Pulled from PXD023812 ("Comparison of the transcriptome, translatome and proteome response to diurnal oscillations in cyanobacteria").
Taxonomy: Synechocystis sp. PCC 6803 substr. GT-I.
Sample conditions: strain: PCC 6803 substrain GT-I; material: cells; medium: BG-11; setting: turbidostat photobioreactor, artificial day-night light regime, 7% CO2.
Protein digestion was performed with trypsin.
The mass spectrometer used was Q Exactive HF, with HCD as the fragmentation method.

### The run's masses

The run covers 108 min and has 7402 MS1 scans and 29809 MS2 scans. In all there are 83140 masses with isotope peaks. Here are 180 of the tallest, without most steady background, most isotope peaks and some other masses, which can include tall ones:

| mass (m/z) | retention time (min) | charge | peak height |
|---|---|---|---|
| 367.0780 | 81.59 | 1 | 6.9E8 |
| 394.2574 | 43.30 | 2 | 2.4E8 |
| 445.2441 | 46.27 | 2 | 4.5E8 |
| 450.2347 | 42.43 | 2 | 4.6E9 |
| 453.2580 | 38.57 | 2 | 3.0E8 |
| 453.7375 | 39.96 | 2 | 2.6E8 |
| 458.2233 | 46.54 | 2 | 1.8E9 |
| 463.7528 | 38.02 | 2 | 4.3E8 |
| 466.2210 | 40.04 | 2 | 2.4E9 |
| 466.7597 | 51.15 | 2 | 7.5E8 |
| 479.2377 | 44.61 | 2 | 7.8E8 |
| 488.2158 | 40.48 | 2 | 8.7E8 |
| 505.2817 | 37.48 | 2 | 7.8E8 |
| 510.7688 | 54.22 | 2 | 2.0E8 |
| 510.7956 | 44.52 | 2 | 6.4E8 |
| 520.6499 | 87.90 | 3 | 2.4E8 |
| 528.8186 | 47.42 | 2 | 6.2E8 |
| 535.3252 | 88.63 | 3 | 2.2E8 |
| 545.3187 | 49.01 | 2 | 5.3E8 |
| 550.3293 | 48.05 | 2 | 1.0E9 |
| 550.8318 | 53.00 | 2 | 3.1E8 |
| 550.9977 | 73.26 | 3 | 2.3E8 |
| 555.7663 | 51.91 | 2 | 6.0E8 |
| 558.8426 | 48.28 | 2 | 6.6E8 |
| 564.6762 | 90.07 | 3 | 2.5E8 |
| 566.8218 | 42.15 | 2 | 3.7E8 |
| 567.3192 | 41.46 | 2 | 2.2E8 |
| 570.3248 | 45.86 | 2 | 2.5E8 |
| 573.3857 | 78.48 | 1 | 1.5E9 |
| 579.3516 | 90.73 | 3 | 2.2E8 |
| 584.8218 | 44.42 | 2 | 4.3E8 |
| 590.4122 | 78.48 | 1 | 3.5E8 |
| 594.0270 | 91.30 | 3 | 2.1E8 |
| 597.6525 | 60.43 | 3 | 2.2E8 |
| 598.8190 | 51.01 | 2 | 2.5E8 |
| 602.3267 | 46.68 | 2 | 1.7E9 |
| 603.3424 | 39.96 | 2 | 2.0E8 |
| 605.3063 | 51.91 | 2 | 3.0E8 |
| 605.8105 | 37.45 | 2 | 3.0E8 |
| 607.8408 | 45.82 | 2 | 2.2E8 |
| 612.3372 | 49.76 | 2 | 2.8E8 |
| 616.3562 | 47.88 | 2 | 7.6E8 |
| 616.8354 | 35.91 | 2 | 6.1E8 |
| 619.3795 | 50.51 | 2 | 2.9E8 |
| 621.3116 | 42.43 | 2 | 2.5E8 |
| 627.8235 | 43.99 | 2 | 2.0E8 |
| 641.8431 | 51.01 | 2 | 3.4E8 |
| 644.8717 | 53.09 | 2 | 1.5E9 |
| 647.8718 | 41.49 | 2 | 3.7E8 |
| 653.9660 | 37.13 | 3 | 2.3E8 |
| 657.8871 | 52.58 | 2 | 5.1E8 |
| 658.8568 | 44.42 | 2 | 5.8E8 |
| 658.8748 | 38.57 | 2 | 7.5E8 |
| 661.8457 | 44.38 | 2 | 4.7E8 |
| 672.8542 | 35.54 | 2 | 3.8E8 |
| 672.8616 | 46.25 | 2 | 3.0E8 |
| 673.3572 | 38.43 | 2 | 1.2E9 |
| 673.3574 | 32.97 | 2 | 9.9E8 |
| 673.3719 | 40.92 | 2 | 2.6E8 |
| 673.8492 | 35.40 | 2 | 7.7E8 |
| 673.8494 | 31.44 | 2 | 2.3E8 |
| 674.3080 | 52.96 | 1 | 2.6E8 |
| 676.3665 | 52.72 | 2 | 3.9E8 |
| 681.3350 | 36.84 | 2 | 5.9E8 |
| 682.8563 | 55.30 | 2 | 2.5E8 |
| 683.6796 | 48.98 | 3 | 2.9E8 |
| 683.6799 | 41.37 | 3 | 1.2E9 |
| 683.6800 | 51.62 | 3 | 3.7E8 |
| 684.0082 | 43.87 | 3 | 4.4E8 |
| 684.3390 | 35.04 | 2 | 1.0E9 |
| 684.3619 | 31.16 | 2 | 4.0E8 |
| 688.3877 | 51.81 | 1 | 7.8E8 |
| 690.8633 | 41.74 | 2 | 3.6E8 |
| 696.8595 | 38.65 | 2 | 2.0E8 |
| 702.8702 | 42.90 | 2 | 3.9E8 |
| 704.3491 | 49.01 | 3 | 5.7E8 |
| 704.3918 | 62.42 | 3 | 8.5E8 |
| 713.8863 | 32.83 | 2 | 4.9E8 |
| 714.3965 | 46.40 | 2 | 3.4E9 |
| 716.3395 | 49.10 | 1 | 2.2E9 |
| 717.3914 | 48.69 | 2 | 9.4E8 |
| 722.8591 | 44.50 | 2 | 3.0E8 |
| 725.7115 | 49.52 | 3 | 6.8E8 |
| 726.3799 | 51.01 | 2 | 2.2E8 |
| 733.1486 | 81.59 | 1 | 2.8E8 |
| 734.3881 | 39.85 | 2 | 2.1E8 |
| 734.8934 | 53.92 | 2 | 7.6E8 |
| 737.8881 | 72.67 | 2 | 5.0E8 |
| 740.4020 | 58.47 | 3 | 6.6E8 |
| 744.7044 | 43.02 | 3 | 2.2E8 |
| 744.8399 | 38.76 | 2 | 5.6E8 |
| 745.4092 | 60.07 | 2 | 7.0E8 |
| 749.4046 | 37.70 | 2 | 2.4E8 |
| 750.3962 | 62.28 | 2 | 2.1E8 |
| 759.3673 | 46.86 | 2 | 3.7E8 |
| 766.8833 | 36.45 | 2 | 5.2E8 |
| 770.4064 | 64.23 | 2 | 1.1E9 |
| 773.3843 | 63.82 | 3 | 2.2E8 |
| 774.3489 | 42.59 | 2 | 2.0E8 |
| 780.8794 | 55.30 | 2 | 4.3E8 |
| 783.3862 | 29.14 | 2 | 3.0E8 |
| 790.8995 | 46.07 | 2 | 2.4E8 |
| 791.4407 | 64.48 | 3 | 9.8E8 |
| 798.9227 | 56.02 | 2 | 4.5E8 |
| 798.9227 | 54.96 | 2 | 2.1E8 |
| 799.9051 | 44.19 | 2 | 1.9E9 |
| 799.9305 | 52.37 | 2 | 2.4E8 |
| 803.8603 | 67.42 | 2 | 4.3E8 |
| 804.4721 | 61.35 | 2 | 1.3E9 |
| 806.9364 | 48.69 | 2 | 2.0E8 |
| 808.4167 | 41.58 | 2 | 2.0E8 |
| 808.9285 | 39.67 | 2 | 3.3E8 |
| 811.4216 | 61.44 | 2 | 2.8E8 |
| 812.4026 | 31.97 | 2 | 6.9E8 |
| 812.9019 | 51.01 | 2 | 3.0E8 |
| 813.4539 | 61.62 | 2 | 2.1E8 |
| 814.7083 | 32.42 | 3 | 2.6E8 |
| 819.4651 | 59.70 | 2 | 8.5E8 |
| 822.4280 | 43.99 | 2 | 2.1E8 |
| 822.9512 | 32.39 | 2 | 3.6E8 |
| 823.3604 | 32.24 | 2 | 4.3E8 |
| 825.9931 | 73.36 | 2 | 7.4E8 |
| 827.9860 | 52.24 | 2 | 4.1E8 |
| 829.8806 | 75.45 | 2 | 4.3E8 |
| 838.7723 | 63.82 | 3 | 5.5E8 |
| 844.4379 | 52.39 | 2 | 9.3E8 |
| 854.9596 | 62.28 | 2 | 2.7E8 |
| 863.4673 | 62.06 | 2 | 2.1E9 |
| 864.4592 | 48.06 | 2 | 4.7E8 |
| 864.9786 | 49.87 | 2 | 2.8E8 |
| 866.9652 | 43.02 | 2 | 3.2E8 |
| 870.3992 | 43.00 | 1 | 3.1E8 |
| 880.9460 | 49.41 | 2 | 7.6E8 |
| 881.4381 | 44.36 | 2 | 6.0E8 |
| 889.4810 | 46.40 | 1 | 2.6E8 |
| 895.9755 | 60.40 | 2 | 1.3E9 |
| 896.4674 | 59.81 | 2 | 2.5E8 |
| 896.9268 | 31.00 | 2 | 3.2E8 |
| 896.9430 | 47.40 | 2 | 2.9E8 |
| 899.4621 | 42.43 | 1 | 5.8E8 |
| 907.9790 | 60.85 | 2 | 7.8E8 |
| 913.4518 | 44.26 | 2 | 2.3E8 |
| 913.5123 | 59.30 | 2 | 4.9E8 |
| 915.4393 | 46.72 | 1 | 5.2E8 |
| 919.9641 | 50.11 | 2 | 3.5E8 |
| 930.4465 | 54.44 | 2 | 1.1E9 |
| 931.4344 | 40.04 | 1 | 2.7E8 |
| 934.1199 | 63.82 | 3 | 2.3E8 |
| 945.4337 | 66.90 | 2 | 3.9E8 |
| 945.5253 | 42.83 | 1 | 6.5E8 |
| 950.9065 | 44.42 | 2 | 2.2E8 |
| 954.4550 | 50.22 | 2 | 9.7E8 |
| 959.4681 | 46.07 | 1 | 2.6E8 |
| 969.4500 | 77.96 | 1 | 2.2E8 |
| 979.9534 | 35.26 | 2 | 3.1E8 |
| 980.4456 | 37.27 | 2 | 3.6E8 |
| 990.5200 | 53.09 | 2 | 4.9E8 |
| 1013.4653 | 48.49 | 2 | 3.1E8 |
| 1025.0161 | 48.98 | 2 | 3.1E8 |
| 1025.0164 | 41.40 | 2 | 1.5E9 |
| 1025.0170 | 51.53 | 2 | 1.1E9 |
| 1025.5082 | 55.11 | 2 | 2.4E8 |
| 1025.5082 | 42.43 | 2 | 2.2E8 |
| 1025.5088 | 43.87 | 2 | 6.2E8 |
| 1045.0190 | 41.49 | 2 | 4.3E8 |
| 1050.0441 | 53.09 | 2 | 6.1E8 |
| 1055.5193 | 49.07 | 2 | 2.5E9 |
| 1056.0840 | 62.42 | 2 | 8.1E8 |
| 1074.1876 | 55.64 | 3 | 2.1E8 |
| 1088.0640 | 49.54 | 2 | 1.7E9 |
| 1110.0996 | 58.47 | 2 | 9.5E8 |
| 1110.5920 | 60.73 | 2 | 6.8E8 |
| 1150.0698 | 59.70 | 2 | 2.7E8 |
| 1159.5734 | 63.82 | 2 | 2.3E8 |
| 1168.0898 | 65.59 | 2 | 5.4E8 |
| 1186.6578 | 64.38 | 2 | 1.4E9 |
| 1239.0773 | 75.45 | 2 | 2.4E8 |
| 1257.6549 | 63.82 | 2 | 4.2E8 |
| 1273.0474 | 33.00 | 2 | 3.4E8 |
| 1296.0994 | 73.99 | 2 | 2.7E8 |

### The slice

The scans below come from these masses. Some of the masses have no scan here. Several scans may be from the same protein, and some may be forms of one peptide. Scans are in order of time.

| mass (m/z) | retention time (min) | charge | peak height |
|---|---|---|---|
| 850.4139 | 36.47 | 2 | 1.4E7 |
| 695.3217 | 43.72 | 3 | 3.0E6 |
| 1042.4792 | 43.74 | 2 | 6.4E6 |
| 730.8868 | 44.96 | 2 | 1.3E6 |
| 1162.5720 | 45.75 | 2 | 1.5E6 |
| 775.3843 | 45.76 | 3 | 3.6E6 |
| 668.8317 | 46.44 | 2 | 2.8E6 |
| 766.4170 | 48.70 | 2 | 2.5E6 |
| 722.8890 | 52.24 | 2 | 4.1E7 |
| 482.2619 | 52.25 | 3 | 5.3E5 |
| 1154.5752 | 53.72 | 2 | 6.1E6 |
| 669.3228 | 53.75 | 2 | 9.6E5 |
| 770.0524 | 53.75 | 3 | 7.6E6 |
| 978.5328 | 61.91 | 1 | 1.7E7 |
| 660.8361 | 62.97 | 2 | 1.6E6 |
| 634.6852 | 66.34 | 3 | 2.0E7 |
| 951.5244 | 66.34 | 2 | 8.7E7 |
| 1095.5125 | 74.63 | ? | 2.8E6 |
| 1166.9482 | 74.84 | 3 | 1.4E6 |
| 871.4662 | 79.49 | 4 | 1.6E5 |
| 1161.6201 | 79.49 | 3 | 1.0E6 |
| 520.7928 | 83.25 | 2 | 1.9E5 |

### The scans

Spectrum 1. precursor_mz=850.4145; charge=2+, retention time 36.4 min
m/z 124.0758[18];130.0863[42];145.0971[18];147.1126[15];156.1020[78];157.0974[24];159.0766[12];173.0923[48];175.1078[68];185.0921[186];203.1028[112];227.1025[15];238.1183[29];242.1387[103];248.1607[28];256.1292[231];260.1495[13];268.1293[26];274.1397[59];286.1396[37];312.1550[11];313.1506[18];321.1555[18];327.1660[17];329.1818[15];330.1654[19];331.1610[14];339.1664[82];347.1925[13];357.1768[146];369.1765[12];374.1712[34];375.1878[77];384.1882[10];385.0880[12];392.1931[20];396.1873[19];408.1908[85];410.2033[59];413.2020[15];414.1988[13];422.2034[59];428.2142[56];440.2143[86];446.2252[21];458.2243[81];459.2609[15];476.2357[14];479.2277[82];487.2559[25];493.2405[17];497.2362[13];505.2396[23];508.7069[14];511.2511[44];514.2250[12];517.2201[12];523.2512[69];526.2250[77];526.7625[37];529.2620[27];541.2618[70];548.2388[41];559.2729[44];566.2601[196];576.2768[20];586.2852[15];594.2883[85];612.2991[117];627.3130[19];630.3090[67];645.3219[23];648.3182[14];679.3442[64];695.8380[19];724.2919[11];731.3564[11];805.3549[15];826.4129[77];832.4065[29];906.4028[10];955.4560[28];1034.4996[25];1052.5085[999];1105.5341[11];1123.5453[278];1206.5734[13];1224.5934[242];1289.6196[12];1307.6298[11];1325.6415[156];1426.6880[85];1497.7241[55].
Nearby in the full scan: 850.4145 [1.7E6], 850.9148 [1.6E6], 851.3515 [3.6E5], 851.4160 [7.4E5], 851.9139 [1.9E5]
Putative peptide: TTATTTAPEFISAC(+57.02)TK (very strong)
Protein: Threonine synthase (thrC, P73711)
Ion assignments: {"y1-NH3": 130.0863, "int(TA-CO)": 145.0971, "y1": 147.1126, "int(SA)": 159.0766, "int(TA)": 173.0923, "a2": 175.1078, "b2-H2O": 185.0921, "b2": 203.1028, "int(PE)": 227.1025, "y2": 248.1607, "b3-H2O": 256.1292, "b3": 274.1397, "a4": 347.1925, "b4-H2O": 357.1768, "int(PEF)": 374.1712, "b4": 375.1878, "y3": 408.1908, "b5-H2O": 458.2243, "b5": 476.2357, "y4": 479.2277, "int(PEFI)": 487.2559, "y9 2+": 526.7625, "b6-H2O": 559.2729, "y5": 566.2601, "b7-H2O": 630.3090, "int(PEFISA)": 645.3219, "b7": 648.3182, "y6": 679.3442, "y7": 826.4129, "y8": 955.4560, "y9-H2O": 1034.4996, "y9": 1052.5085, "y10-H2O": 1105.5341, "y10": 1123.5453, "y11-H2O": 1206.5734, "y11": 1224.5934, "y12-H2O": 1307.6298, "y12": 1325.6415, "y13": 1426.6880, "y14": 1497.7241}

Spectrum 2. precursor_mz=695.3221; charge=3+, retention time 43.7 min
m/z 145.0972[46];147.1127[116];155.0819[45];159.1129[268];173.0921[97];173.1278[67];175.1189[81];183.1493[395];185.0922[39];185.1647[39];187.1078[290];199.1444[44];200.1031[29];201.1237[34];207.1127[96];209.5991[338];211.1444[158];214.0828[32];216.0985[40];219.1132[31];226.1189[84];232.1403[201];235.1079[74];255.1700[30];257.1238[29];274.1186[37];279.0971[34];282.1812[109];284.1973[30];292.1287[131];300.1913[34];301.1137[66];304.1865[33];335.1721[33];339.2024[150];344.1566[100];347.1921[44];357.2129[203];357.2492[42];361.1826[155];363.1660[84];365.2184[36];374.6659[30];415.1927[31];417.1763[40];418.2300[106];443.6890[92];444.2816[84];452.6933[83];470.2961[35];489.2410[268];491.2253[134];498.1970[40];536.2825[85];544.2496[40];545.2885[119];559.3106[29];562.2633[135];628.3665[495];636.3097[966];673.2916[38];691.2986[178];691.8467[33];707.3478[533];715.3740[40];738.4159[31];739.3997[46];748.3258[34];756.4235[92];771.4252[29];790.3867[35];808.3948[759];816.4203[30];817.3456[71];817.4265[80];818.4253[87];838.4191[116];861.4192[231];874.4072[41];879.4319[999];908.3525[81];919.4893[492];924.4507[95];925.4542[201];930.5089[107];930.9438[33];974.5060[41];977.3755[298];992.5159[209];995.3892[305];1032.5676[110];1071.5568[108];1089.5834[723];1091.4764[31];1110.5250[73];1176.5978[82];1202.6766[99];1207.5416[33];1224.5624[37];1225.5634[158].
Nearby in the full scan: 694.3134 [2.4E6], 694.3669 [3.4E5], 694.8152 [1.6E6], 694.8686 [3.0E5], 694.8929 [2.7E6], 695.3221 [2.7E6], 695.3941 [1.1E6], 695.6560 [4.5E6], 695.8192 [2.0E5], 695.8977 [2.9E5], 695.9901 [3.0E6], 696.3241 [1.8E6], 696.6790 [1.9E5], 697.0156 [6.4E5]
Putative peptide: FSGAQAEGC(+57.02)SPIATAFQEGR (very strong)
Protein: Threonine synthase (thrC, P73711)
Ion assignments: {"int(AT-CO)": 145.0972, "int(AT-H2O)": 155.0819, "int(AT)": 173.0921, "y1": 175.1189, "int(PI-CO)": 183.1493, "int(SP)": 185.0922, "int(AQ)": 200.1031, "a2": 207.1127, "int(PI)": 211.1444, "int(SGA)": 216.0985, "int(AF)": 219.1132, "y2": 232.1403, "b2": 235.1079, "int(GAQ)": 257.1238, "b3-H2O": 274.1186, "int(PIA)": 282.1812, "b3": 292.1287, "a4": 335.1721, "y3-NH3": 344.1566, "y3": 361.1826, "b4": 363.1660, "y4": 489.2410, "b5": 491.2253, "y10-H2O 2+": 536.2825, "b6-H2O": 544.2496, "y10 2+": 545.2885, "b6": 562.2633, "y5": 636.3097, "b7-H2O": 673.2916, "b7": 691.2986, "y6": 707.3478, "b8": 748.3258, "y7-H2O": 790.3867, "y7": 808.3948, "y8-H2O": 861.4192, "y8": 879.4319, "b9": 908.3525, "y9-H2O": 974.5060, "b10-H2O": 977.3755, "y9": 992.5159, "b10": 995.3892, "y10-H2O": 1071.5568, "y11": 1176.5978}
Probably co-isolated: SVIGIYQPIAAEK [z=2] - y1 147.1127, b2 187.1078, b3 300.1913, y3 347.1921, b4 357.2129, y4 418.2300, b5 470.2961, y6 628.3665, y7 756.4235, y8 919.4893, y9 1032.5676, y11 1202.6766

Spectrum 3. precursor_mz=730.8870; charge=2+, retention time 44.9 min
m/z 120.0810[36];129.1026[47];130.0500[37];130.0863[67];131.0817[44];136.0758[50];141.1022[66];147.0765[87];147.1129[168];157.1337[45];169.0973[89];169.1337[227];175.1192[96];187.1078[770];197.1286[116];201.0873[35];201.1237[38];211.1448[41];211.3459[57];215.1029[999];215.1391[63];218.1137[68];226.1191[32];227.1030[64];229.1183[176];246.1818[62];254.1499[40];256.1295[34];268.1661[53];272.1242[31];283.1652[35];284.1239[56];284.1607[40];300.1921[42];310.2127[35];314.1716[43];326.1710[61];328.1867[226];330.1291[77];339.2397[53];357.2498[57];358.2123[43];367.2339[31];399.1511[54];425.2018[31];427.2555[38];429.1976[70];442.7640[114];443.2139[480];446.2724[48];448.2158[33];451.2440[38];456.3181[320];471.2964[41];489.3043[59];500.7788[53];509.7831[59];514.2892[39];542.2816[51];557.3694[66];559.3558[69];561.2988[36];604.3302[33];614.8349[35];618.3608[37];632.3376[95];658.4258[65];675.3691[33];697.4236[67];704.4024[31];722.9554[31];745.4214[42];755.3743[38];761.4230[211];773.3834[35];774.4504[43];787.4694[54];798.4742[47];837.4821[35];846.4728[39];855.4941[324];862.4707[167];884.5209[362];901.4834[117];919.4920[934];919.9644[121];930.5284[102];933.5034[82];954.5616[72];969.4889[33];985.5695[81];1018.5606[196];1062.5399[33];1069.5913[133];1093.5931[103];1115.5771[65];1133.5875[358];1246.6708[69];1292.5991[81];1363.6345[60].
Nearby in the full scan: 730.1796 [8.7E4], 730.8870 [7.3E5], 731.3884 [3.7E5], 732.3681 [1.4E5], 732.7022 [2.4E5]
Putative peptide: DVIDVGTGM(+15.99)TPLVK (very strong)
Protein: Threonine synthase (thrC, P73711)
Ion assignments: {"y1-H2O": 129.1026, "y1-NH3": 130.0863, "y1": 147.1129, "a2": 187.1078, "int(ID-CO)": 201.1237, "int(PL)": 211.1448, "b2": 215.1029, "int(ID)": 229.1183, "y2": 246.1818, "int(DVG)": 272.1242, "a3": 300.1921, "int(PLV)": 310.2127, "b3": 328.1867, "b4-H2O": 425.2018, "int(VIDV)": 427.2555, "b4": 443.2139, "y9-H2O 2+": 451.2440, "y4": 456.3181, "y10-H2O 2+": 500.7788, "y10 2+": 509.7831, "a5": 514.2892, "b5": 542.2816, "y5": 557.3694, "y12-H2O 2+": 614.8349, "y7-CH4SO": 697.4236, "y6": 704.4024, "y7": 761.4230, "y8-CH4SO": 798.4742, "y9-CH4SO": 855.4941, "y8": 862.4707, "y9-H2O": 901.4834, "y9": 919.4920, "y10-CH4SO": 954.5616, "y10": 1018.5606, "y11-CH4SO": 1069.5913, "y11-H2O": 1115.5771, "y11": 1133.5875, "y12": 1246.6708}

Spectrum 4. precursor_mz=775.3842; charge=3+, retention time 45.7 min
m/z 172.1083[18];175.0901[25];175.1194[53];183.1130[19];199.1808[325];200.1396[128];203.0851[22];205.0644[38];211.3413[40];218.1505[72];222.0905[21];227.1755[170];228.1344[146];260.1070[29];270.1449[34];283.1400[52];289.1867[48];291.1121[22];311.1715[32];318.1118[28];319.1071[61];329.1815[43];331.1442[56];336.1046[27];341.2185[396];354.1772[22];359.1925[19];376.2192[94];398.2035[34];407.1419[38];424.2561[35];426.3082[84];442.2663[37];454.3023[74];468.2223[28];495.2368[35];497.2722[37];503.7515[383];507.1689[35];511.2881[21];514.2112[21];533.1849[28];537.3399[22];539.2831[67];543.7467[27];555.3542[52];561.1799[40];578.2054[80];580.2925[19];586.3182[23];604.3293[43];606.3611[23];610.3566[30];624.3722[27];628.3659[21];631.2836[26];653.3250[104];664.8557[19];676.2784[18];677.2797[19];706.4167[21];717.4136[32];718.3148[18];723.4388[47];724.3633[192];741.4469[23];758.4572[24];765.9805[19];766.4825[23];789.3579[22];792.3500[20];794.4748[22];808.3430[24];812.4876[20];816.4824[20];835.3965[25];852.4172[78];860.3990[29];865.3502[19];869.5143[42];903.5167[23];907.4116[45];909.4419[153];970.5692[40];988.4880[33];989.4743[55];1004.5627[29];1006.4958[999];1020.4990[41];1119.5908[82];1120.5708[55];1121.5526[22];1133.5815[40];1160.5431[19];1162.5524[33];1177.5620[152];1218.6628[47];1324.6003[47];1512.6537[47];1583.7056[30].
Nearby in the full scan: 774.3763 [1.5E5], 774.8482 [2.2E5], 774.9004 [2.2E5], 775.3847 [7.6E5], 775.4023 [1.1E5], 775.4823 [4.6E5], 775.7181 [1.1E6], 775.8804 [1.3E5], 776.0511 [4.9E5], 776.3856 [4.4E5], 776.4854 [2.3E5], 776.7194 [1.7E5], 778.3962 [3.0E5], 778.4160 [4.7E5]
Putative peptide: IINITSVAGMM(+15.99)GNPGQANYSAAK (strong)
Protein: 3-oxoacyl-[acyl-carrier-protein] reductase (fabG, P73574)
Ion assignments: {"a2": 199.1808, "y2-H2O": 200.1396, "int(M(+15.99)G)": 205.0644, "y2": 218.1505, "b2": 227.1755, "int(IN)": 228.1344, "int(AGM)": 260.1070, "y5 2+": 270.1449, "int(PGQ)": 283.1400, "y3": 289.1867, "int(NIT-H2O)": 311.1715, "int(M(+15.99)GN)": 319.1071, "int(NIT)": 329.1815, "int(GMM(+15.99))": 336.1046, "b3": 341.2185, "int(PGQA)": 354.1772, "y4-NH3": 359.1925, "y4": 376.2192, "int(AGMM(+15.99))": 407.1419, "a4": 426.3082, "int(INIT)": 442.2663, "b4": 454.3023, "int(PGQAN)": 468.2223, "y10-NH3 2+": 495.2368, "y10 2+": 503.7515, "b5-H2O": 537.3399, "y5": 539.2831, "b5": 555.3542, "b6-H2O": 624.3722, "int(PGQANY)": 631.2836, "y6": 653.3250, "b7-H2O": 723.4388, "y7": 724.3633, "b7": 741.4469, "y16 2+": 792.3500, "b8-H2O": 794.4748, "b8": 812.4876, "y8-NH3": 835.3965, "y8": 852.4172, "b9": 869.5143, "y9": 909.4419, "y10-H2O": 988.4880, "y10-NH3": 989.4743, "y10": 1006.4958, "y12-NH3": 1160.5431, "y12": 1177.5620, "y13": 1324.6003, "y15": 1512.6537, "y16": 1583.7056}

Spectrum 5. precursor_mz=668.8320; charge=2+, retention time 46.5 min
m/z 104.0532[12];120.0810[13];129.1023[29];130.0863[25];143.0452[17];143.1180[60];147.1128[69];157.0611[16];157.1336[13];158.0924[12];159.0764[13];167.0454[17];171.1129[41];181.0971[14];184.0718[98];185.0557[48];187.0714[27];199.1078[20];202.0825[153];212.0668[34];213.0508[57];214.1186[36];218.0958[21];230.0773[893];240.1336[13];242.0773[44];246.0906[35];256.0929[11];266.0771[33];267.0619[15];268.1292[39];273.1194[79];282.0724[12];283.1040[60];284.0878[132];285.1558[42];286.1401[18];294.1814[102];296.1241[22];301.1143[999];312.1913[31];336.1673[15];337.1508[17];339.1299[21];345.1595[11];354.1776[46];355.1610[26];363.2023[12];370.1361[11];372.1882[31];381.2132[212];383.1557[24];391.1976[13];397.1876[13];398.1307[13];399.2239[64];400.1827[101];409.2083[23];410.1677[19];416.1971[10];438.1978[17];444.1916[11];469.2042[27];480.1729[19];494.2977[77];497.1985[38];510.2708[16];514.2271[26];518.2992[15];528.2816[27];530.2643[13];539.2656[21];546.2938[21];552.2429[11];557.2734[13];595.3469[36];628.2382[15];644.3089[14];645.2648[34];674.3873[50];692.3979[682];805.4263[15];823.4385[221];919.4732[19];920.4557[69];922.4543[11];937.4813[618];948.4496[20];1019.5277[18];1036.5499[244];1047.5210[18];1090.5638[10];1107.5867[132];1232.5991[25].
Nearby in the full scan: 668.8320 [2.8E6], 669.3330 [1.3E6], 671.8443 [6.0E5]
Putative peptide: NDAVNMPTLSFK (very strong)
Protein: Threonine synthase (thrC, P73711)
Ion assignments: {"Imm-M": 104.0532, "Imm-F": 120.0810, "y1-H2O": 129.1023, "y1-NH3": 130.0863, "int(AV-CO)": 143.1180, "y1": 147.1128, "int(DA-CO)": 159.0764, "int(AV)": 171.1129, "int(PT-H2O)": 181.0971, "int(DA)": 187.0714, "int(PT)": 199.1078, "a2": 202.0825, "b2-H2O": 212.0668, "b2-NH3": 213.0508, "int(VN)": 214.1186, "int(NM-CO)": 218.0958, "b2": 230.0773, "int(NM)": 246.0906, "a3": 273.1194, "b3-H2O": 283.1040, "b3-NH3": 284.0878, "int(AVN)": 285.1558, "int(DAV)": 286.1401, "y2": 294.1814, "b3": 301.1143, "int(PTL)": 312.1913, "int(VNM)": 345.1595, "y3-H2O": 363.2023, "a4": 372.1882, "y3": 381.2132, "b4-NH3": 383.1557, "int(PTLS)": 399.2239, "b4": 400.1827, "int(AVNM)": 416.1971, "int(NMPT)": 444.1916, "y4": 494.2977, "b5-NH3": 497.1985, "y9-NH3 2+": 510.2708, "b5": 514.2271, "int(PTLSF)": 546.2938, "y5": 595.3469, "b6-NH3": 628.2382, "b6": 645.2648, "y6-H2O": 674.3873, "y6": 692.3979, "y7-H2O": 805.4263, "y7": 823.4385, "y8-H2O": 919.4732, "y8-NH3": 920.4557, "y8": 937.4813, "y9-NH3": 1019.5277, "y9": 1036.5499, "y10-NH3": 1090.5638, "y10": 1107.5867}

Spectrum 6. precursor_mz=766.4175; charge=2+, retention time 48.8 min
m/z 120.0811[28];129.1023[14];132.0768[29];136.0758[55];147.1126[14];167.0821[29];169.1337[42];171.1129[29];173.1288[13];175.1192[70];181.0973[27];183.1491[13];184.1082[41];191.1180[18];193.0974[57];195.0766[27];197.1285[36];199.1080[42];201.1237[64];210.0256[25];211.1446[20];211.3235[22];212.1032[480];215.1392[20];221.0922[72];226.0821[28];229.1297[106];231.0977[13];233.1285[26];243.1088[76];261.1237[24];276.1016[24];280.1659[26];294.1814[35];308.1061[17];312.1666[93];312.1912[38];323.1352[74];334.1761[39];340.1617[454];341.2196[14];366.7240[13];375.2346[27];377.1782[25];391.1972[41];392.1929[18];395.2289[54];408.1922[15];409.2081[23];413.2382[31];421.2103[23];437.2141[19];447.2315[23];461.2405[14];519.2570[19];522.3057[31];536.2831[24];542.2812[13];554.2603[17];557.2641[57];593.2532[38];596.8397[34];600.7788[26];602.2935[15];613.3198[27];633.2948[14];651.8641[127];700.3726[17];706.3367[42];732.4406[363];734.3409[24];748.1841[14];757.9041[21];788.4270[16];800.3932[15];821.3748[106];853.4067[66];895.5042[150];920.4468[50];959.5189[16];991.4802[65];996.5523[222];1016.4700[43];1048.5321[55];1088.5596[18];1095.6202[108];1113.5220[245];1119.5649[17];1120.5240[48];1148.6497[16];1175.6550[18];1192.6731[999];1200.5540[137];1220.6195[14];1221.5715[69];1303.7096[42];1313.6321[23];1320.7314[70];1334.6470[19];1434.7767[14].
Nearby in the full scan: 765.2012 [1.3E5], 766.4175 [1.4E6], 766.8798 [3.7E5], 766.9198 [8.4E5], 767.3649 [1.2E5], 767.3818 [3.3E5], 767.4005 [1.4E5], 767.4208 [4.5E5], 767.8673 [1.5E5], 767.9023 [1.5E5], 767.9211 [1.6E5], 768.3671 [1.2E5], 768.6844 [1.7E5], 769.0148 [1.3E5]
Putative peptide: PNQPVTYPIFTVR (very strong)
Protein: Cytochrome b559 subunit beta (psbF, P09191)
Ion assignments: {"Imm-F": 120.0811, "Imm-Y": 136.0758, "int(PV-CO)": 169.1337, "int(VT-CO)": 173.1288, "y1": 175.1192, "int(PI-CO)": 183.1491, "a2": 184.1082, "b2-NH3": 195.0766, "int(PV)": 197.1285, "int(VT)": 201.1237, "int(PI)": 211.1446, "b2": 212.1032, "int(YP-CO)": 233.1285, "int(NQ)": 243.1088, "int(YP)": 261.1237, "a3": 312.1666, "b3-NH3": 323.1352, "b3": 340.1617, "y6 2+": 366.7240, "y3": 375.2346, "b4": 437.2141, "int(PVTY)": 461.2405, "b5-NH3": 519.2570, "y4": 522.3057, "b5": 536.2831, "y10 2+": 596.8397, "y11-H2O 2+": 651.8641, "y6": 732.4406, "precursor-NH3 2+": 757.9041, "b7": 800.3932, "y7": 895.5042, "y8": 996.5523, "y9": 1095.6202, "y10-NH3": 1175.6550, "y10": 1192.6731, "y11-NH3": 1303.7096, "y11": 1320.7314, "y12": 1434.7767}

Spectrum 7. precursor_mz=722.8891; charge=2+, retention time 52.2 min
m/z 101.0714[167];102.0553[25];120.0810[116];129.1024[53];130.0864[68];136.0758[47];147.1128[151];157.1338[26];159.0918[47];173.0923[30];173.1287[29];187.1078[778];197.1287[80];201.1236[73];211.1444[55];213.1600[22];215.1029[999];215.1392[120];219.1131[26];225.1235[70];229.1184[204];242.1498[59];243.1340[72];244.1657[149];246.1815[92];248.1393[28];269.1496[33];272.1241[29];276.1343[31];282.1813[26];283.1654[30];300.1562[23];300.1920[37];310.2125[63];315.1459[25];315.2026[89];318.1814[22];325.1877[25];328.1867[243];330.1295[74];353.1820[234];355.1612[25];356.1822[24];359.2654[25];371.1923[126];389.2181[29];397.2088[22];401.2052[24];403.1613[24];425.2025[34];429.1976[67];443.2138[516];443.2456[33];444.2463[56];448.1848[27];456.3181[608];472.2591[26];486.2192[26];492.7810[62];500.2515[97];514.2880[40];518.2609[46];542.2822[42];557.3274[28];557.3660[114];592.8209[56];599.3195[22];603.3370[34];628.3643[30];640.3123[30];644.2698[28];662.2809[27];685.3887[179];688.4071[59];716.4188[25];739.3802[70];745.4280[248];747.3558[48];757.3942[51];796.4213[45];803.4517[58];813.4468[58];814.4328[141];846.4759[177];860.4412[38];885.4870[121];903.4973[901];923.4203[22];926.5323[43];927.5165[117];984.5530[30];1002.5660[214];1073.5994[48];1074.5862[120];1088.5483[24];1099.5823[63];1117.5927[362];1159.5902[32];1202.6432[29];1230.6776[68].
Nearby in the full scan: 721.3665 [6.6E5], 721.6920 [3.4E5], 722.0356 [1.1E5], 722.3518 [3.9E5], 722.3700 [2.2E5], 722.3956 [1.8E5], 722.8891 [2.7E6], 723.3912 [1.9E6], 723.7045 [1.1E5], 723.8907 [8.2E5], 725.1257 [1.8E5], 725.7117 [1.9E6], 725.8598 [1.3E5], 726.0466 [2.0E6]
Against scan 3, this peptide measures about 16.00 Da lighter. The peaks in common include that scan's b2, b3, b4, b5, y1, y2, y4 and y5. Moved by the same mass: that scan's y6 to 688.4071, y7 to 745.4280, y8 to 846.4759, y9 to 903.4973, y10 to 1002.5660.
Putative peptide: DVIDVGTGMTPLVK (very strong)
Protein: Threonine synthase (thrC, P73711)
Ion assignments: {"y1-H2O": 129.1024, "y1-NH3": 130.0864, "y1": 147.1128, "a2": 187.1078, "int(ID-CO)": 201.1236, "int(PL)": 211.1444, "int(VI)": 213.1600, "b2": 215.1029, "int(ID)": 229.1184, "y2": 246.1815, "int(DVG)": 272.1241, "a3": 300.1920, "int(PLV)": 310.2125, "b3": 328.1867, "y3": 359.2654, "b4-H2O": 425.2025, "b4": 443.2138, "y9-H2O 2+": 443.2456, "y4": 456.3181, "y10-H2O 2+": 492.7810, "a5": 514.2880, "b5": 542.2822, "y5": 557.3660, "y6": 688.4071, "y7": 745.4280, "y8": 846.4759, "y9-H2O": 885.4870, "y9": 903.4973, "y10-H2O": 984.5530, "y10": 1002.5660, "y11-H2O": 1099.5823, "y11": 1117.5927, "y12": 1230.6776}
Probably co-isolated: TAIADLLMQANQR [z=2] - b2 173.0923, y6 747.3558, y7 860.4412, y9 1088.5483, y10 1159.5902

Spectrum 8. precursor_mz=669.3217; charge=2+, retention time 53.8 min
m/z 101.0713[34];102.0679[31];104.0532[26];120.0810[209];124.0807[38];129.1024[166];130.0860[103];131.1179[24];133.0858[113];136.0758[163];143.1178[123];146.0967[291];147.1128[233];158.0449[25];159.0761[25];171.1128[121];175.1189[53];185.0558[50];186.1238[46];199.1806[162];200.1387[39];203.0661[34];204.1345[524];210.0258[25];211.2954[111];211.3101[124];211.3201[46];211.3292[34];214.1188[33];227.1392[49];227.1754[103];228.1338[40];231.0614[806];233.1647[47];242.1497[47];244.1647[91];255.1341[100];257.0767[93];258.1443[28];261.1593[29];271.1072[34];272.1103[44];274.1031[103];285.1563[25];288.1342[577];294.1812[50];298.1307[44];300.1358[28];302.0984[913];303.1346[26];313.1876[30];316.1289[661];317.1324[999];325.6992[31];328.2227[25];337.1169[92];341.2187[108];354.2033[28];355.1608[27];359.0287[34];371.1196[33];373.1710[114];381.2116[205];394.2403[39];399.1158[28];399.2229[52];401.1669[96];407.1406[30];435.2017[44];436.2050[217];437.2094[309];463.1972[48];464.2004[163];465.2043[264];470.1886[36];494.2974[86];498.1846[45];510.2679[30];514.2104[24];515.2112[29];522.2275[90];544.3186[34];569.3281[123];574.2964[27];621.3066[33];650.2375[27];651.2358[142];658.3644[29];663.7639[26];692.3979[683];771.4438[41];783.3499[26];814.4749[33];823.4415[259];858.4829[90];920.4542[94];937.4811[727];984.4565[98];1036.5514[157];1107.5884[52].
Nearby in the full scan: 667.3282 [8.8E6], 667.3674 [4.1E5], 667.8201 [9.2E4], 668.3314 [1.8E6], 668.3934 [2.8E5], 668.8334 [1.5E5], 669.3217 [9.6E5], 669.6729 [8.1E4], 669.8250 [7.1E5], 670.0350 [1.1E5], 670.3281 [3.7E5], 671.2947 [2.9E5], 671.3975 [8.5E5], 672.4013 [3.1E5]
Compared with scan 5, the neutral mass is about 0.98 Da heavier. The peaks in common include that scan's y2, y3, y4, y6, y7, y8, y9 and y10. Moved by the same mass: that scan's b2 to 231.0614, b3 to 302.0984, b4 to 401.1669, b5 to 515.2112.
Putative peptide: N(+0.98)DAVNMPTLSFK (very strong)
Protein: Threonine synthase (thrC, P73711)
Ion assignments: {"Imm-M": 104.0532, "Imm-F": 120.0810, "y1-H2O": 129.1024, "y1-NH3": 130.0860, "y1": 147.1128, "a2": 203.0661, "b2": 231.0614, "a3": 274.1031, "int(AVN)": 285.1563, "y2": 294.1812, "b3": 302.0984, "a4": 373.1710, "y3": 381.2116, "int(PTLS)": 399.2229, "b4": 401.1669, "y4": 494.2974, "b5-NH3": 498.1846, "y9-NH3 2+": 510.2679, "b5": 515.2112, "y6": 692.3979, "y7": 823.4415, "y8-NH3": 920.4542, "y8": 937.4811, "y9": 1036.5514, "y10": 1107.5884}

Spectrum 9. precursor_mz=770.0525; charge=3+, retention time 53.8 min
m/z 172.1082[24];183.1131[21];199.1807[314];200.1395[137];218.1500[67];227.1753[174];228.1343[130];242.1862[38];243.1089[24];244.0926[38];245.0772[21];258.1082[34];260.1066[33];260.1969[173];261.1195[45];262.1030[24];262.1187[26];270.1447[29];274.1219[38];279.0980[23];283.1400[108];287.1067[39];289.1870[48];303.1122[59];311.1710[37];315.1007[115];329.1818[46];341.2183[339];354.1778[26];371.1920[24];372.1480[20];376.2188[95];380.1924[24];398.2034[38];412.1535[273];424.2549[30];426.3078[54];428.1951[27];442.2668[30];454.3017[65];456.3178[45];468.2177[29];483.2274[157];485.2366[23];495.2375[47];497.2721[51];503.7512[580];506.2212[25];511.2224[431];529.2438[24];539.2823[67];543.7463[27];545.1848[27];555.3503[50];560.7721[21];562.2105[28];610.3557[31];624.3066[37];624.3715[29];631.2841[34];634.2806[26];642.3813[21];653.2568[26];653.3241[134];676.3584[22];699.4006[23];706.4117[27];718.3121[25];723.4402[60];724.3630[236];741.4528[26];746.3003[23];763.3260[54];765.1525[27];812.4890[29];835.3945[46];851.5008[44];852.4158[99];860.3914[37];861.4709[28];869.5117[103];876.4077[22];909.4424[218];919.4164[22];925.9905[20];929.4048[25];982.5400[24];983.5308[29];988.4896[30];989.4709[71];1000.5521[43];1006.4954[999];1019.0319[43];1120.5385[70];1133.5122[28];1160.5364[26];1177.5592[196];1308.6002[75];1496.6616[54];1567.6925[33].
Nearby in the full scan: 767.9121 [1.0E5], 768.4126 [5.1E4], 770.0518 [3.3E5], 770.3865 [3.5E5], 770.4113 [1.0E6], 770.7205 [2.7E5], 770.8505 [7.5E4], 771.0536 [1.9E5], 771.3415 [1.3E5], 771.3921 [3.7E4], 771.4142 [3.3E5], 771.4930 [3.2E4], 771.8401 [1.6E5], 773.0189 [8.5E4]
Relative to scan 4, the neutral mass is about 16.00 Da lighter. Shared peaks include that scan's y5 2+, y6, y7, y8, y9, y10, y10 2+ and y12. Moved by the same mass: scan 4's y13 to 1308.6002, y15 to 1496.6616, y16 to 1567.6925.
Putative peptide: IINITSVAGMMGNPGQANYSAAK (very strong)
Protein: 3-oxoacyl-[acyl-carrier-protein] reductase (fabG, P73574)
Ion assignments: {"a2": 199.1807, "y2-H2O": 200.1395, "y2": 218.1500, "b2": 227.1753, "int(IN)": 228.1343, "int(AGM)": 260.1066, "y5 2+": 270.1447, "int(PGQ)": 283.1400, "y3": 289.1870, "int(MGN)": 303.1122, "int(NIT-H2O)": 311.1710, "int(NIT)": 329.1818, "b3": 341.2183, "int(PGQA)": 354.1778, "y4": 376.2188, "a4": 426.3078, "int(INIT)": 442.2668, "b4": 454.3017, "int(PGQAN)": 468.2177, "y10-NH3 2+": 495.2375, "y10 2+": 503.7512, "y5": 539.2823, "b5": 555.3503, "y11 2+": 560.7721, "b6-H2O": 624.3715, "int(PGQANY)": 631.2841, "b6": 642.3813, "y6": 653.3241, "b7-H2O": 723.4402, "y7": 724.3630, "b7": 741.4528, "b8": 812.4890, "y8-NH3": 835.3945, "b9-H2O": 851.5008, "y8": 852.4158, "b9": 869.5117, "y9": 909.4424, "y19-NH3 2+": 919.4164, "b10-H2O": 982.5400, "b10-NH3": 983.5308, "y10-H2O": 988.4896, "y10-NH3": 989.4709, "b10": 1000.5521, "y10": 1006.4954, "y11": 1120.5385, "y12-NH3": 1160.5364, "y12": 1177.5592, "y13": 1308.6002, "y15": 1496.6616, "y16": 1567.6925}

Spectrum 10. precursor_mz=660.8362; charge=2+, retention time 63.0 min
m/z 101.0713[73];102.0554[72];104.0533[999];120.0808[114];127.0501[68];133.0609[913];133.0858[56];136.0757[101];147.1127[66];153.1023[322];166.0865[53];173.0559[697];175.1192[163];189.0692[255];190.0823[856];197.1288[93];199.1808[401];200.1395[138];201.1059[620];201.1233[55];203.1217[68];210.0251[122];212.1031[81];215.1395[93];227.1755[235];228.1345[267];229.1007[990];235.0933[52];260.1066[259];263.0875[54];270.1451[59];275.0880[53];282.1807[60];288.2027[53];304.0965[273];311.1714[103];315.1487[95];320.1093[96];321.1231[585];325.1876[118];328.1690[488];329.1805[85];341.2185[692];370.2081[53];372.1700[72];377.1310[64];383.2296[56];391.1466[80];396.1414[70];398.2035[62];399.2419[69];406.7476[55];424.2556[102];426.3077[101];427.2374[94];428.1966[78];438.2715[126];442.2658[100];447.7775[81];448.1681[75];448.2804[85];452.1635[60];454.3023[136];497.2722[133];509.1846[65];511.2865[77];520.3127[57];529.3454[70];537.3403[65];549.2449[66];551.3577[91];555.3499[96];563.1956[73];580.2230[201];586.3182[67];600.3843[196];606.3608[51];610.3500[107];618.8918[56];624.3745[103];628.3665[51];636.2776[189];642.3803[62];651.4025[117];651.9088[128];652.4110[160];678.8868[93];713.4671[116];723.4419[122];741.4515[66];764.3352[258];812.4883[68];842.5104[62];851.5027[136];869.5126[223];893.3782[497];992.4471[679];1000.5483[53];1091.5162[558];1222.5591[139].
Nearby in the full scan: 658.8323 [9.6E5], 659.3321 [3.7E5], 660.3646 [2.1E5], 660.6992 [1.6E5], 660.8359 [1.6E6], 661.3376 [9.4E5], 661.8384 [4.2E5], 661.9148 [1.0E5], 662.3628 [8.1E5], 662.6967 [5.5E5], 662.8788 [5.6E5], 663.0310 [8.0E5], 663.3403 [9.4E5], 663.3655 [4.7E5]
Compared with scan 9, the neutral mass is about 987.48 Da lighter. Shared peaks include that scan's b3, b4, b5, b6, b7, b8, b9 and b10. Shifted by that mass: that scan's y11 to 133.0609 (y1 here), y12 to 190.0823 (y2 here), y13 to 321.1231 (y3 here), y15 to 509.1846 (y5 here), y16 to 580.2230 (y6 here).
Putative peptide: IINITSVAGMMGN (very strong)
Protein: 3-oxoacyl-[acyl-carrier-protein] reductase (fabG, P73574)
Ion assignments: {"Imm-M": 104.0533, "y1": 133.0609, "y2-NH3": 173.0559, "y2": 190.0823, "a2": 199.1808, "b2": 227.1755, "int(VAG)": 228.1345, "int(AGM)": 260.1066, "y3-NH3": 304.0965, "int(NIT-H2O)": 311.1714, "int(GMM)": 320.1093, "y3": 321.1231, "int(NIT)": 329.1805, "b3": 341.2185, "int(GMMG)": 377.1310, "int(AGMM)": 391.1466, "a4": 426.3077, "int(INIT)": 442.2658, "y4": 452.1635, "b4": 454.3023, "y5": 509.1846, "b5-H2O": 537.3403, "b5": 555.3499, "y6-NH3": 563.1956, "y6": 580.2230, "b6-H2O": 624.3745, "b6": 642.3803, "b7-H2O": 723.4419, "b7": 741.4515, "b8": 812.4883, "b9-H2O": 851.5027, "b9": 869.5126, "b10": 1000.5483}

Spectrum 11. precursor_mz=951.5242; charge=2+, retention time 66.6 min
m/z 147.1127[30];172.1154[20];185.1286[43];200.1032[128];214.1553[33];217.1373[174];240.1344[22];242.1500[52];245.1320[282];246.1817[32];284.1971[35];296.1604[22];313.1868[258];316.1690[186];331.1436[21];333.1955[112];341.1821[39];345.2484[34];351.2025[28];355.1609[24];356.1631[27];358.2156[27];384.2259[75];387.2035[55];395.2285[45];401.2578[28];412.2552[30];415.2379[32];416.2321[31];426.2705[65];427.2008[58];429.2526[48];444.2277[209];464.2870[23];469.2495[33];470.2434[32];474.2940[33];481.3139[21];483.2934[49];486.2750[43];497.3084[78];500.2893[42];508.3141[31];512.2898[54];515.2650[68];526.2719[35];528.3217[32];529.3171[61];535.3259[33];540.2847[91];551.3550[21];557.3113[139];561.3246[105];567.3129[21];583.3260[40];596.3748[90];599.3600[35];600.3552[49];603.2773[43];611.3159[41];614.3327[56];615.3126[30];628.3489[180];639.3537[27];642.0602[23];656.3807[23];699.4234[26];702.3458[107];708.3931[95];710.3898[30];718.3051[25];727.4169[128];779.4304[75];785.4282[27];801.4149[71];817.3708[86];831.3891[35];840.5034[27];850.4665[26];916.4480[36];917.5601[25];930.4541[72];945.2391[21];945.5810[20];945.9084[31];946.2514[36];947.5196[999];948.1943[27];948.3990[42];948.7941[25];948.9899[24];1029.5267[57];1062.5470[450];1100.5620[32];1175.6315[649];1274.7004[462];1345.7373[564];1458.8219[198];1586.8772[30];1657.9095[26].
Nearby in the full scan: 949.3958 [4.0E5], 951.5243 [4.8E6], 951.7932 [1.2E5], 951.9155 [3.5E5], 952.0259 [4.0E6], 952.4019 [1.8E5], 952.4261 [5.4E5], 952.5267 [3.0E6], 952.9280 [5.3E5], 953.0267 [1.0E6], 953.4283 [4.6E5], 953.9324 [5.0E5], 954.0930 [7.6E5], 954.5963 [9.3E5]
Putative peptide: MLAQLAVLDPAAFSEVVK (very strong)
Protein: Large ribosomal subunit protein bL20 (rplT, P48957)
Ion assignments: {"y1": 147.1127, "int(LA)": 185.1286, "int(AQ)": 200.1032, "int(QL-CO)": 214.1553, "a2": 217.1373, "int(PAA)": 240.1344, "int(QL)": 242.1500, "b2": 245.1320, "y2": 246.1817, "int(LAV)": 284.1971, "int(LAQ)": 313.1868, "b3": 316.1690, "y3": 345.2484, "int(DPAA)": 355.1609, "int(AQLA)": 384.2259, "int(PAAF)": 387.2035, "int(QLAV)": 412.2552, "a4": 416.2321, "int(LAQL)": 426.2705, "b4-NH3": 427.2008, "b4": 444.2277, "y4": 474.2940, "a5": 529.3171, "b5-NH3": 540.2847, "b5": 557.3113, "y5": 561.3246, "a6": 600.3552, "int(PAAFSE)": 603.2773, "b6": 628.3489, "a7": 699.4234, "y6": 708.3931, "b7-NH3": 710.3898, "b7": 727.4169, "y7": 779.4304, "y15-NH3 2+": 785.4282, "b8": 840.5034, "y8": 850.4665, "y9": 947.5196, "y10": 1062.5470, "y11": 1175.6315, "y12": 1274.7004, "y13": 1345.7373, "y14": 1458.8219, "y15": 1586.8772, "y16": 1657.9095}

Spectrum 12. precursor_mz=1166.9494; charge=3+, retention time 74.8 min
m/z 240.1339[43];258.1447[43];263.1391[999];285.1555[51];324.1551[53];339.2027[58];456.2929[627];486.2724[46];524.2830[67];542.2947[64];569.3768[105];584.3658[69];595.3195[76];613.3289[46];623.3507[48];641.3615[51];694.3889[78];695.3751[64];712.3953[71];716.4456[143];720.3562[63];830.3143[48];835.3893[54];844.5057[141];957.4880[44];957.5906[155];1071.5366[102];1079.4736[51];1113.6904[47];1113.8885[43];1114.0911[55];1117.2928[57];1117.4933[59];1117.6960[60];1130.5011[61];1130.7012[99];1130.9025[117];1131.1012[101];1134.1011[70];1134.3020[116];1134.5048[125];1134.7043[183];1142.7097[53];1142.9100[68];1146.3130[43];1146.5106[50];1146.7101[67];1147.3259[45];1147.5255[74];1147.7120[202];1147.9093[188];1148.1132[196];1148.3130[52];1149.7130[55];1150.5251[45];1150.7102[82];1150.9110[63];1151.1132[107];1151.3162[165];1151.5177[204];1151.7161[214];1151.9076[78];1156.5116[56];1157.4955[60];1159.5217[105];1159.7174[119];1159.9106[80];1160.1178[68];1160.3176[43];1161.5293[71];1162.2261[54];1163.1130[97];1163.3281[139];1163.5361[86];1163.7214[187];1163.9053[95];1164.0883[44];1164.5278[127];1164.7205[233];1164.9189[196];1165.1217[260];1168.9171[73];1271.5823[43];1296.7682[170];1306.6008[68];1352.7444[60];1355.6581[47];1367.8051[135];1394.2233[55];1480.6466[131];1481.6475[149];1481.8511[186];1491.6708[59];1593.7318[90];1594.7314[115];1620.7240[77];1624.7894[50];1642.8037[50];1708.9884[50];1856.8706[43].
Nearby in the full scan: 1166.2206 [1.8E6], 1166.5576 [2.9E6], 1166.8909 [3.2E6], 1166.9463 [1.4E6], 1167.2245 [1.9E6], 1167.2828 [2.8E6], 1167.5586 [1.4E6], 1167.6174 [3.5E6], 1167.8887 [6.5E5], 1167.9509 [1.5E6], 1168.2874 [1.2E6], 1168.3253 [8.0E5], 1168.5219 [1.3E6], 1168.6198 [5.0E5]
Putative peptide: GVTVNAVAPGFIATDM(+15.99)TENLNAEPILQFIPLAR (strong)
Protein: 3-oxoacyl-[acyl-carrier-protein] reductase (fabG, P73574)
Ion assignments: {"b3-H2O": 240.1339, "b3": 258.1447, "int(VNA)": 285.1555, "b4-H2O": 339.2027, "y4": 456.2929, "int(QFIP)": 486.2724, "b6-H2O": 524.2830, "b6": 542.2947, "y5": 569.3768, "y10 2+": 584.3658, "b7-H2O": 623.3507, "b7": 641.3615, "b8-H2O": 694.3889, "b8-NH3": 695.3751, "b8": 712.3953, "y6": 716.4456, "y7": 844.5057, "y8": 957.5906, "y11": 1296.7682, "y12": 1367.8051, "y25 2+": 1394.2233, "y13": 1481.8511, "y15": 1708.9884}

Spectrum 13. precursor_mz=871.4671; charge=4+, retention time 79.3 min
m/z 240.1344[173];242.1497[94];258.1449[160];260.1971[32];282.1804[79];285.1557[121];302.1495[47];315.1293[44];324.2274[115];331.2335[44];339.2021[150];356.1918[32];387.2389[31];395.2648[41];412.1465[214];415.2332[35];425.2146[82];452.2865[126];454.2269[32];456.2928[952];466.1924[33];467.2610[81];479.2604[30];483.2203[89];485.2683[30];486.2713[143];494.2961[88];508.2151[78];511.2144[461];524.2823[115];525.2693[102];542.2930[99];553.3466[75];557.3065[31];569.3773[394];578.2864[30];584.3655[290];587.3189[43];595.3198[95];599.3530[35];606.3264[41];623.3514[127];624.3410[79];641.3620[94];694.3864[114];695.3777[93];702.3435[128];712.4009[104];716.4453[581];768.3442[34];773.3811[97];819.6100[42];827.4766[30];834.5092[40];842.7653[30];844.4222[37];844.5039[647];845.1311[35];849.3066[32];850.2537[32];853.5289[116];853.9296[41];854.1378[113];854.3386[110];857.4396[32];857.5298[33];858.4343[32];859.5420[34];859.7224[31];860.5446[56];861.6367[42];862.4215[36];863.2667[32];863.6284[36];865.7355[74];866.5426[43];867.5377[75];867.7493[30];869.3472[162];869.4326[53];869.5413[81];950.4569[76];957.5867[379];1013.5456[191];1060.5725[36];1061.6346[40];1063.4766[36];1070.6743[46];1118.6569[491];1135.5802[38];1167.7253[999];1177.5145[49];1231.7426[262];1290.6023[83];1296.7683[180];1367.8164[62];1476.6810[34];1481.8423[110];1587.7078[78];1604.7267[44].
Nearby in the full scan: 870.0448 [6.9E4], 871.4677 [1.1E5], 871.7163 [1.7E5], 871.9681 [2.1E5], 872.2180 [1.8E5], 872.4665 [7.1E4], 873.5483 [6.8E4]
Compared with scan 12, this peptide measures about 15.99 Da lighter. Shared peaks include scan 12's y5, y6, y7, y8, y10 2+, y11, y12 and y13.
Putative peptide: GVTVNAVAPGFIATDMTENLNAEPILQFIPLAR (strong)
Protein: 3-oxoacyl-[acyl-carrier-protein] reductase (fabG, P73574)
Ion assignments: {"b3-H2O": 240.1344, "int(LQ)": 242.1497, "b3": 258.1449, "int(PLA)": 282.1804, "int(VNA)": 285.1557, "int(PGF)": 302.1495, "int(NAE)": 315.1293, "int(PIL)": 324.2274, "b4-H2O": 339.2021, "int(NAVA)": 356.1918, "int(IPLA)": 395.2648, "int(PGFI)": 415.2332, "int(PILQ)": 452.2865, "b5-NH3": 454.2269, "y4": 456.2928, "int(QFIP)": 486.2713, "b6-H2O": 524.2823, "b6-NH3": 525.2693, "b6": 542.2930, "y5": 569.3773, "y10 2+": 584.3655, "int(PGFIAT)": 587.3189, "int(PILQF)": 599.3530, "b7-H2O": 623.3514, "b7-NH3": 624.3410, "b7": 641.3620, "b8-H2O": 694.3864, "b8-NH3": 695.3777, "b8": 712.4009, "y6": 716.4453, "y7-NH3": 827.4766, "y7": 844.5039, "y8": 957.5867, "b11": 1013.5456, "y9": 1070.6743, "y10": 1167.7253, "y11": 1296.7683, "y12": 1367.8164, "y13": 1481.8423}

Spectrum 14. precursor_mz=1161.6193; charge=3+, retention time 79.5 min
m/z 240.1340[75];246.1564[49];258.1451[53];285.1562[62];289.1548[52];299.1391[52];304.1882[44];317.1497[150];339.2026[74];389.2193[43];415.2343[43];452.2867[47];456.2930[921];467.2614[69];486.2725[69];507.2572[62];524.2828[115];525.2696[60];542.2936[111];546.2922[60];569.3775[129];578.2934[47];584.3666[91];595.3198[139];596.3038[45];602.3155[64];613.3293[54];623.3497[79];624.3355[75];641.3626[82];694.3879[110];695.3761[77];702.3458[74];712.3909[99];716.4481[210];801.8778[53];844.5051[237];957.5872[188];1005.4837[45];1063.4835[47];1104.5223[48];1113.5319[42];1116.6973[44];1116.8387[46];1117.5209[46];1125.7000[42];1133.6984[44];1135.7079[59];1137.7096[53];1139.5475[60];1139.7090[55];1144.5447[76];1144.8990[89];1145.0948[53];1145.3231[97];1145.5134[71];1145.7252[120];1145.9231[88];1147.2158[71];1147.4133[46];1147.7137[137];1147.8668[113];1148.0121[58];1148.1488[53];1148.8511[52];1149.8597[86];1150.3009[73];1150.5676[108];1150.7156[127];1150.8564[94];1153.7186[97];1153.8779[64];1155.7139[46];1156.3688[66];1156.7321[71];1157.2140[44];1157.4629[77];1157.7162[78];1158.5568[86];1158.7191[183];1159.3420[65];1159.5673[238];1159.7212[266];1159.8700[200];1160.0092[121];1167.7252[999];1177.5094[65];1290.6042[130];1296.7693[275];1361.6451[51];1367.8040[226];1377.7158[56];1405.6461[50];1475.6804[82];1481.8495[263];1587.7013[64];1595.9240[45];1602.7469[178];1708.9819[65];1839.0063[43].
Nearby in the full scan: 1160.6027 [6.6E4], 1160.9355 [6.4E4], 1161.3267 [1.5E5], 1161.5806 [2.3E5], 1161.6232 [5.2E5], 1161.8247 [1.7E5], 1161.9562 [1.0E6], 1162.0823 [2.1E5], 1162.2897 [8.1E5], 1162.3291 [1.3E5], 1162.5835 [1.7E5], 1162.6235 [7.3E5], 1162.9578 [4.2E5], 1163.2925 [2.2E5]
Same neutral mass as scan 13, at another charge and at about the same time. Recurring here: that scan's y6, y7, y8, y10, y10 2+, y11, y12 and y13.
Putative peptide: GVTVNAVAPGFIATDMTENLNAEPILQFIPLAR (strong)
Protein: 3-oxoacyl-[acyl-carrier-protein] reductase (fabG, P73574)
Ion assignments: {"b3-H2O": 240.1340, "y2": 246.1564, "b3": 258.1451, "int(VNA)": 285.1562, "b4-H2O": 339.2026, "int(LQF)": 389.2193, "int(PGFI)": 415.2343, "int(PILQ)": 452.2867, "y4": 456.2930, "int(QFIP)": 486.2725, "b6-H2O": 524.2828, "b6-NH3": 525.2696, "b6": 542.2936, "y5": 569.3775, "y10 2+": 584.3666, "b7-H2O": 623.3497, "b7-NH3": 624.3355, "b7": 641.3626, "b8-H2O": 694.3879, "b8-NH3": 695.3761, "y6": 716.4481, "y7": 844.5051, "y8": 957.5872, "y10": 1167.7252, "y11": 1296.7693, "y12": 1367.8040, "y25-NH3 2+": 1377.7158, "y13": 1481.8495, "y15": 1708.9819}

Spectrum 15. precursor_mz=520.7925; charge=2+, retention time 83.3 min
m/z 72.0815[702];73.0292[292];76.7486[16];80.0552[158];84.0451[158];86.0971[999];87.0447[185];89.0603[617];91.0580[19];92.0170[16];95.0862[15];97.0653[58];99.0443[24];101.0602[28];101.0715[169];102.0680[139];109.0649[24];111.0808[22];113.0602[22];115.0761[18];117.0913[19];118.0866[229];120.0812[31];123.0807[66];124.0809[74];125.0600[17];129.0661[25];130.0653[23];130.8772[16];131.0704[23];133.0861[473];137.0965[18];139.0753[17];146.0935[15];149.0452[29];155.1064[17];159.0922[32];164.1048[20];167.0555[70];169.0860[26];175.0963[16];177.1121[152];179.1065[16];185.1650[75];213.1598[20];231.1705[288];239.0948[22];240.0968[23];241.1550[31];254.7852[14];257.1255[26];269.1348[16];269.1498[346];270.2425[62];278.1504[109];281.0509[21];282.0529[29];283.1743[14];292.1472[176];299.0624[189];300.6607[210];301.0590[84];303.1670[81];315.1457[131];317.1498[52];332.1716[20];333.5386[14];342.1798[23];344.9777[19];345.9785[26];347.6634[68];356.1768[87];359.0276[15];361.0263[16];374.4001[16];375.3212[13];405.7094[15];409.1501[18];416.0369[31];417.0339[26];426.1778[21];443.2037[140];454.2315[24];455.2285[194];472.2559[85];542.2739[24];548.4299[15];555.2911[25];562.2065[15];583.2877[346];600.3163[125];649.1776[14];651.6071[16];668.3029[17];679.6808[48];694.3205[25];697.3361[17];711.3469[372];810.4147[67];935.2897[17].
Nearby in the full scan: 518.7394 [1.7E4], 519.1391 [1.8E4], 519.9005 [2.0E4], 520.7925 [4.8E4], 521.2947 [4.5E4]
Putative peptide: (+26.02)-LEWQQVLV (strong)
Protein: Threonine synthase (thrC, P73711)
Ion assignments: {"Imm-V": 72.0815, "Imm-E-H2O": 84.0451, "Imm-L/I": 86.0971, "Imm-Q": 101.0715, "y1": 118.0866, "Imm-W": 159.0922, "y2-H2O": 213.1598, "y2": 231.1705, "a2": 241.1550, "b2": 269.1498, "int(WQQ)": 443.2037, "b3": 455.2285, "int(WQQV)": 542.2739, "a4": 555.2911, "b4": 583.2877, "b5-NH3": 694.3205, "b5": 711.3469, "b6": 810.4147}

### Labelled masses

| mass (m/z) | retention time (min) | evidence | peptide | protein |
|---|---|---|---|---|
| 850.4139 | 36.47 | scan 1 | TTATTTAPEFISAC(+57.02)TK | thrC |
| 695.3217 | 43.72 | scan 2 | FSGAQAEGC(+57.02)SPIATAFQEGR | thrC |
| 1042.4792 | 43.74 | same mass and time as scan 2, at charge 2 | FSGAQAEGC(+57.02)SPIATAFQEGR | thrC |
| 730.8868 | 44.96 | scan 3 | DVIDVGTGM(+15.99)TPLVK | thrC |
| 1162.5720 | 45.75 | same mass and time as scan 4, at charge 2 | IINITSVAGMM(+15.99)GNPGQANYSAAK | fabG |
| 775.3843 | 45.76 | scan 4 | IINITSVAGMM(+15.99)GNPGQANYSAAK | fabG |
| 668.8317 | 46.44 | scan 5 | NDAVNMPTLSFK | thrC |
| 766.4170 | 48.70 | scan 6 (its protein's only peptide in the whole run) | PNQPVTYPIFTVR | psbF (rests on one peptide) |
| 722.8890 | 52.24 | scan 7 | DVIDVGTGMTPLVK | thrC |
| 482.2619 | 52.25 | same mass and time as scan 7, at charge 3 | DVIDVGTGMTPLVK | thrC |
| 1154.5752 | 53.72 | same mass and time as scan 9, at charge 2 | IINITSVAGMMGNPGQANYSAAK | fabG |
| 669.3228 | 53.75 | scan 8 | N(+0.98)DAVNMPTLSFK | thrC |
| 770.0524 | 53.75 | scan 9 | IINITSVAGMMGNPGQANYSAAK | fabG |
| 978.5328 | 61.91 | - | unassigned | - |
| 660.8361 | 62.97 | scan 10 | IINITSVAGMMGN | fabG |
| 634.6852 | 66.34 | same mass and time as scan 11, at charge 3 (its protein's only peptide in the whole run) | MLAQLAVLDPAAFSEVVK | rplT (rests on one peptide) |
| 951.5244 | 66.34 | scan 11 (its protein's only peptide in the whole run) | MLAQLAVLDPAAFSEVVK | rplT (rests on one peptide) |
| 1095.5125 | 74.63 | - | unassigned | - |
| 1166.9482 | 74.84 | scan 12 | GVTVNAVAPGFIATDM(+15.99)TENLNAEPILQFIPLAR | fabG |
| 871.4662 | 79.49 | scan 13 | GVTVNAVAPGFIATDMTENLNAEPILQFIPLAR | fabG |
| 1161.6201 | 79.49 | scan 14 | GVTVNAVAPGFIATDMTENLNAEPILQFIPLAR | fabG |
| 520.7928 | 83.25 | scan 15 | (+26.02)-LEWQQVLV | thrC |

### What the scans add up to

- Scans 1, 2, 3, 5, 7, 8 and 15: 5 peptides of Threonine synthase (thrC, P73711). These scans cover residues 2-17, 80-93, 110-121, 276-295 and 426-433 of its 433 residues.
- Scans 4, 9, 10, 12, 13 and 14: 3 peptides of 3-oxoacyl-[acyl-carrier-protein] reductase (fabG, P73574). These scans cover residues 138-160 and 178-210 of its 247 residues.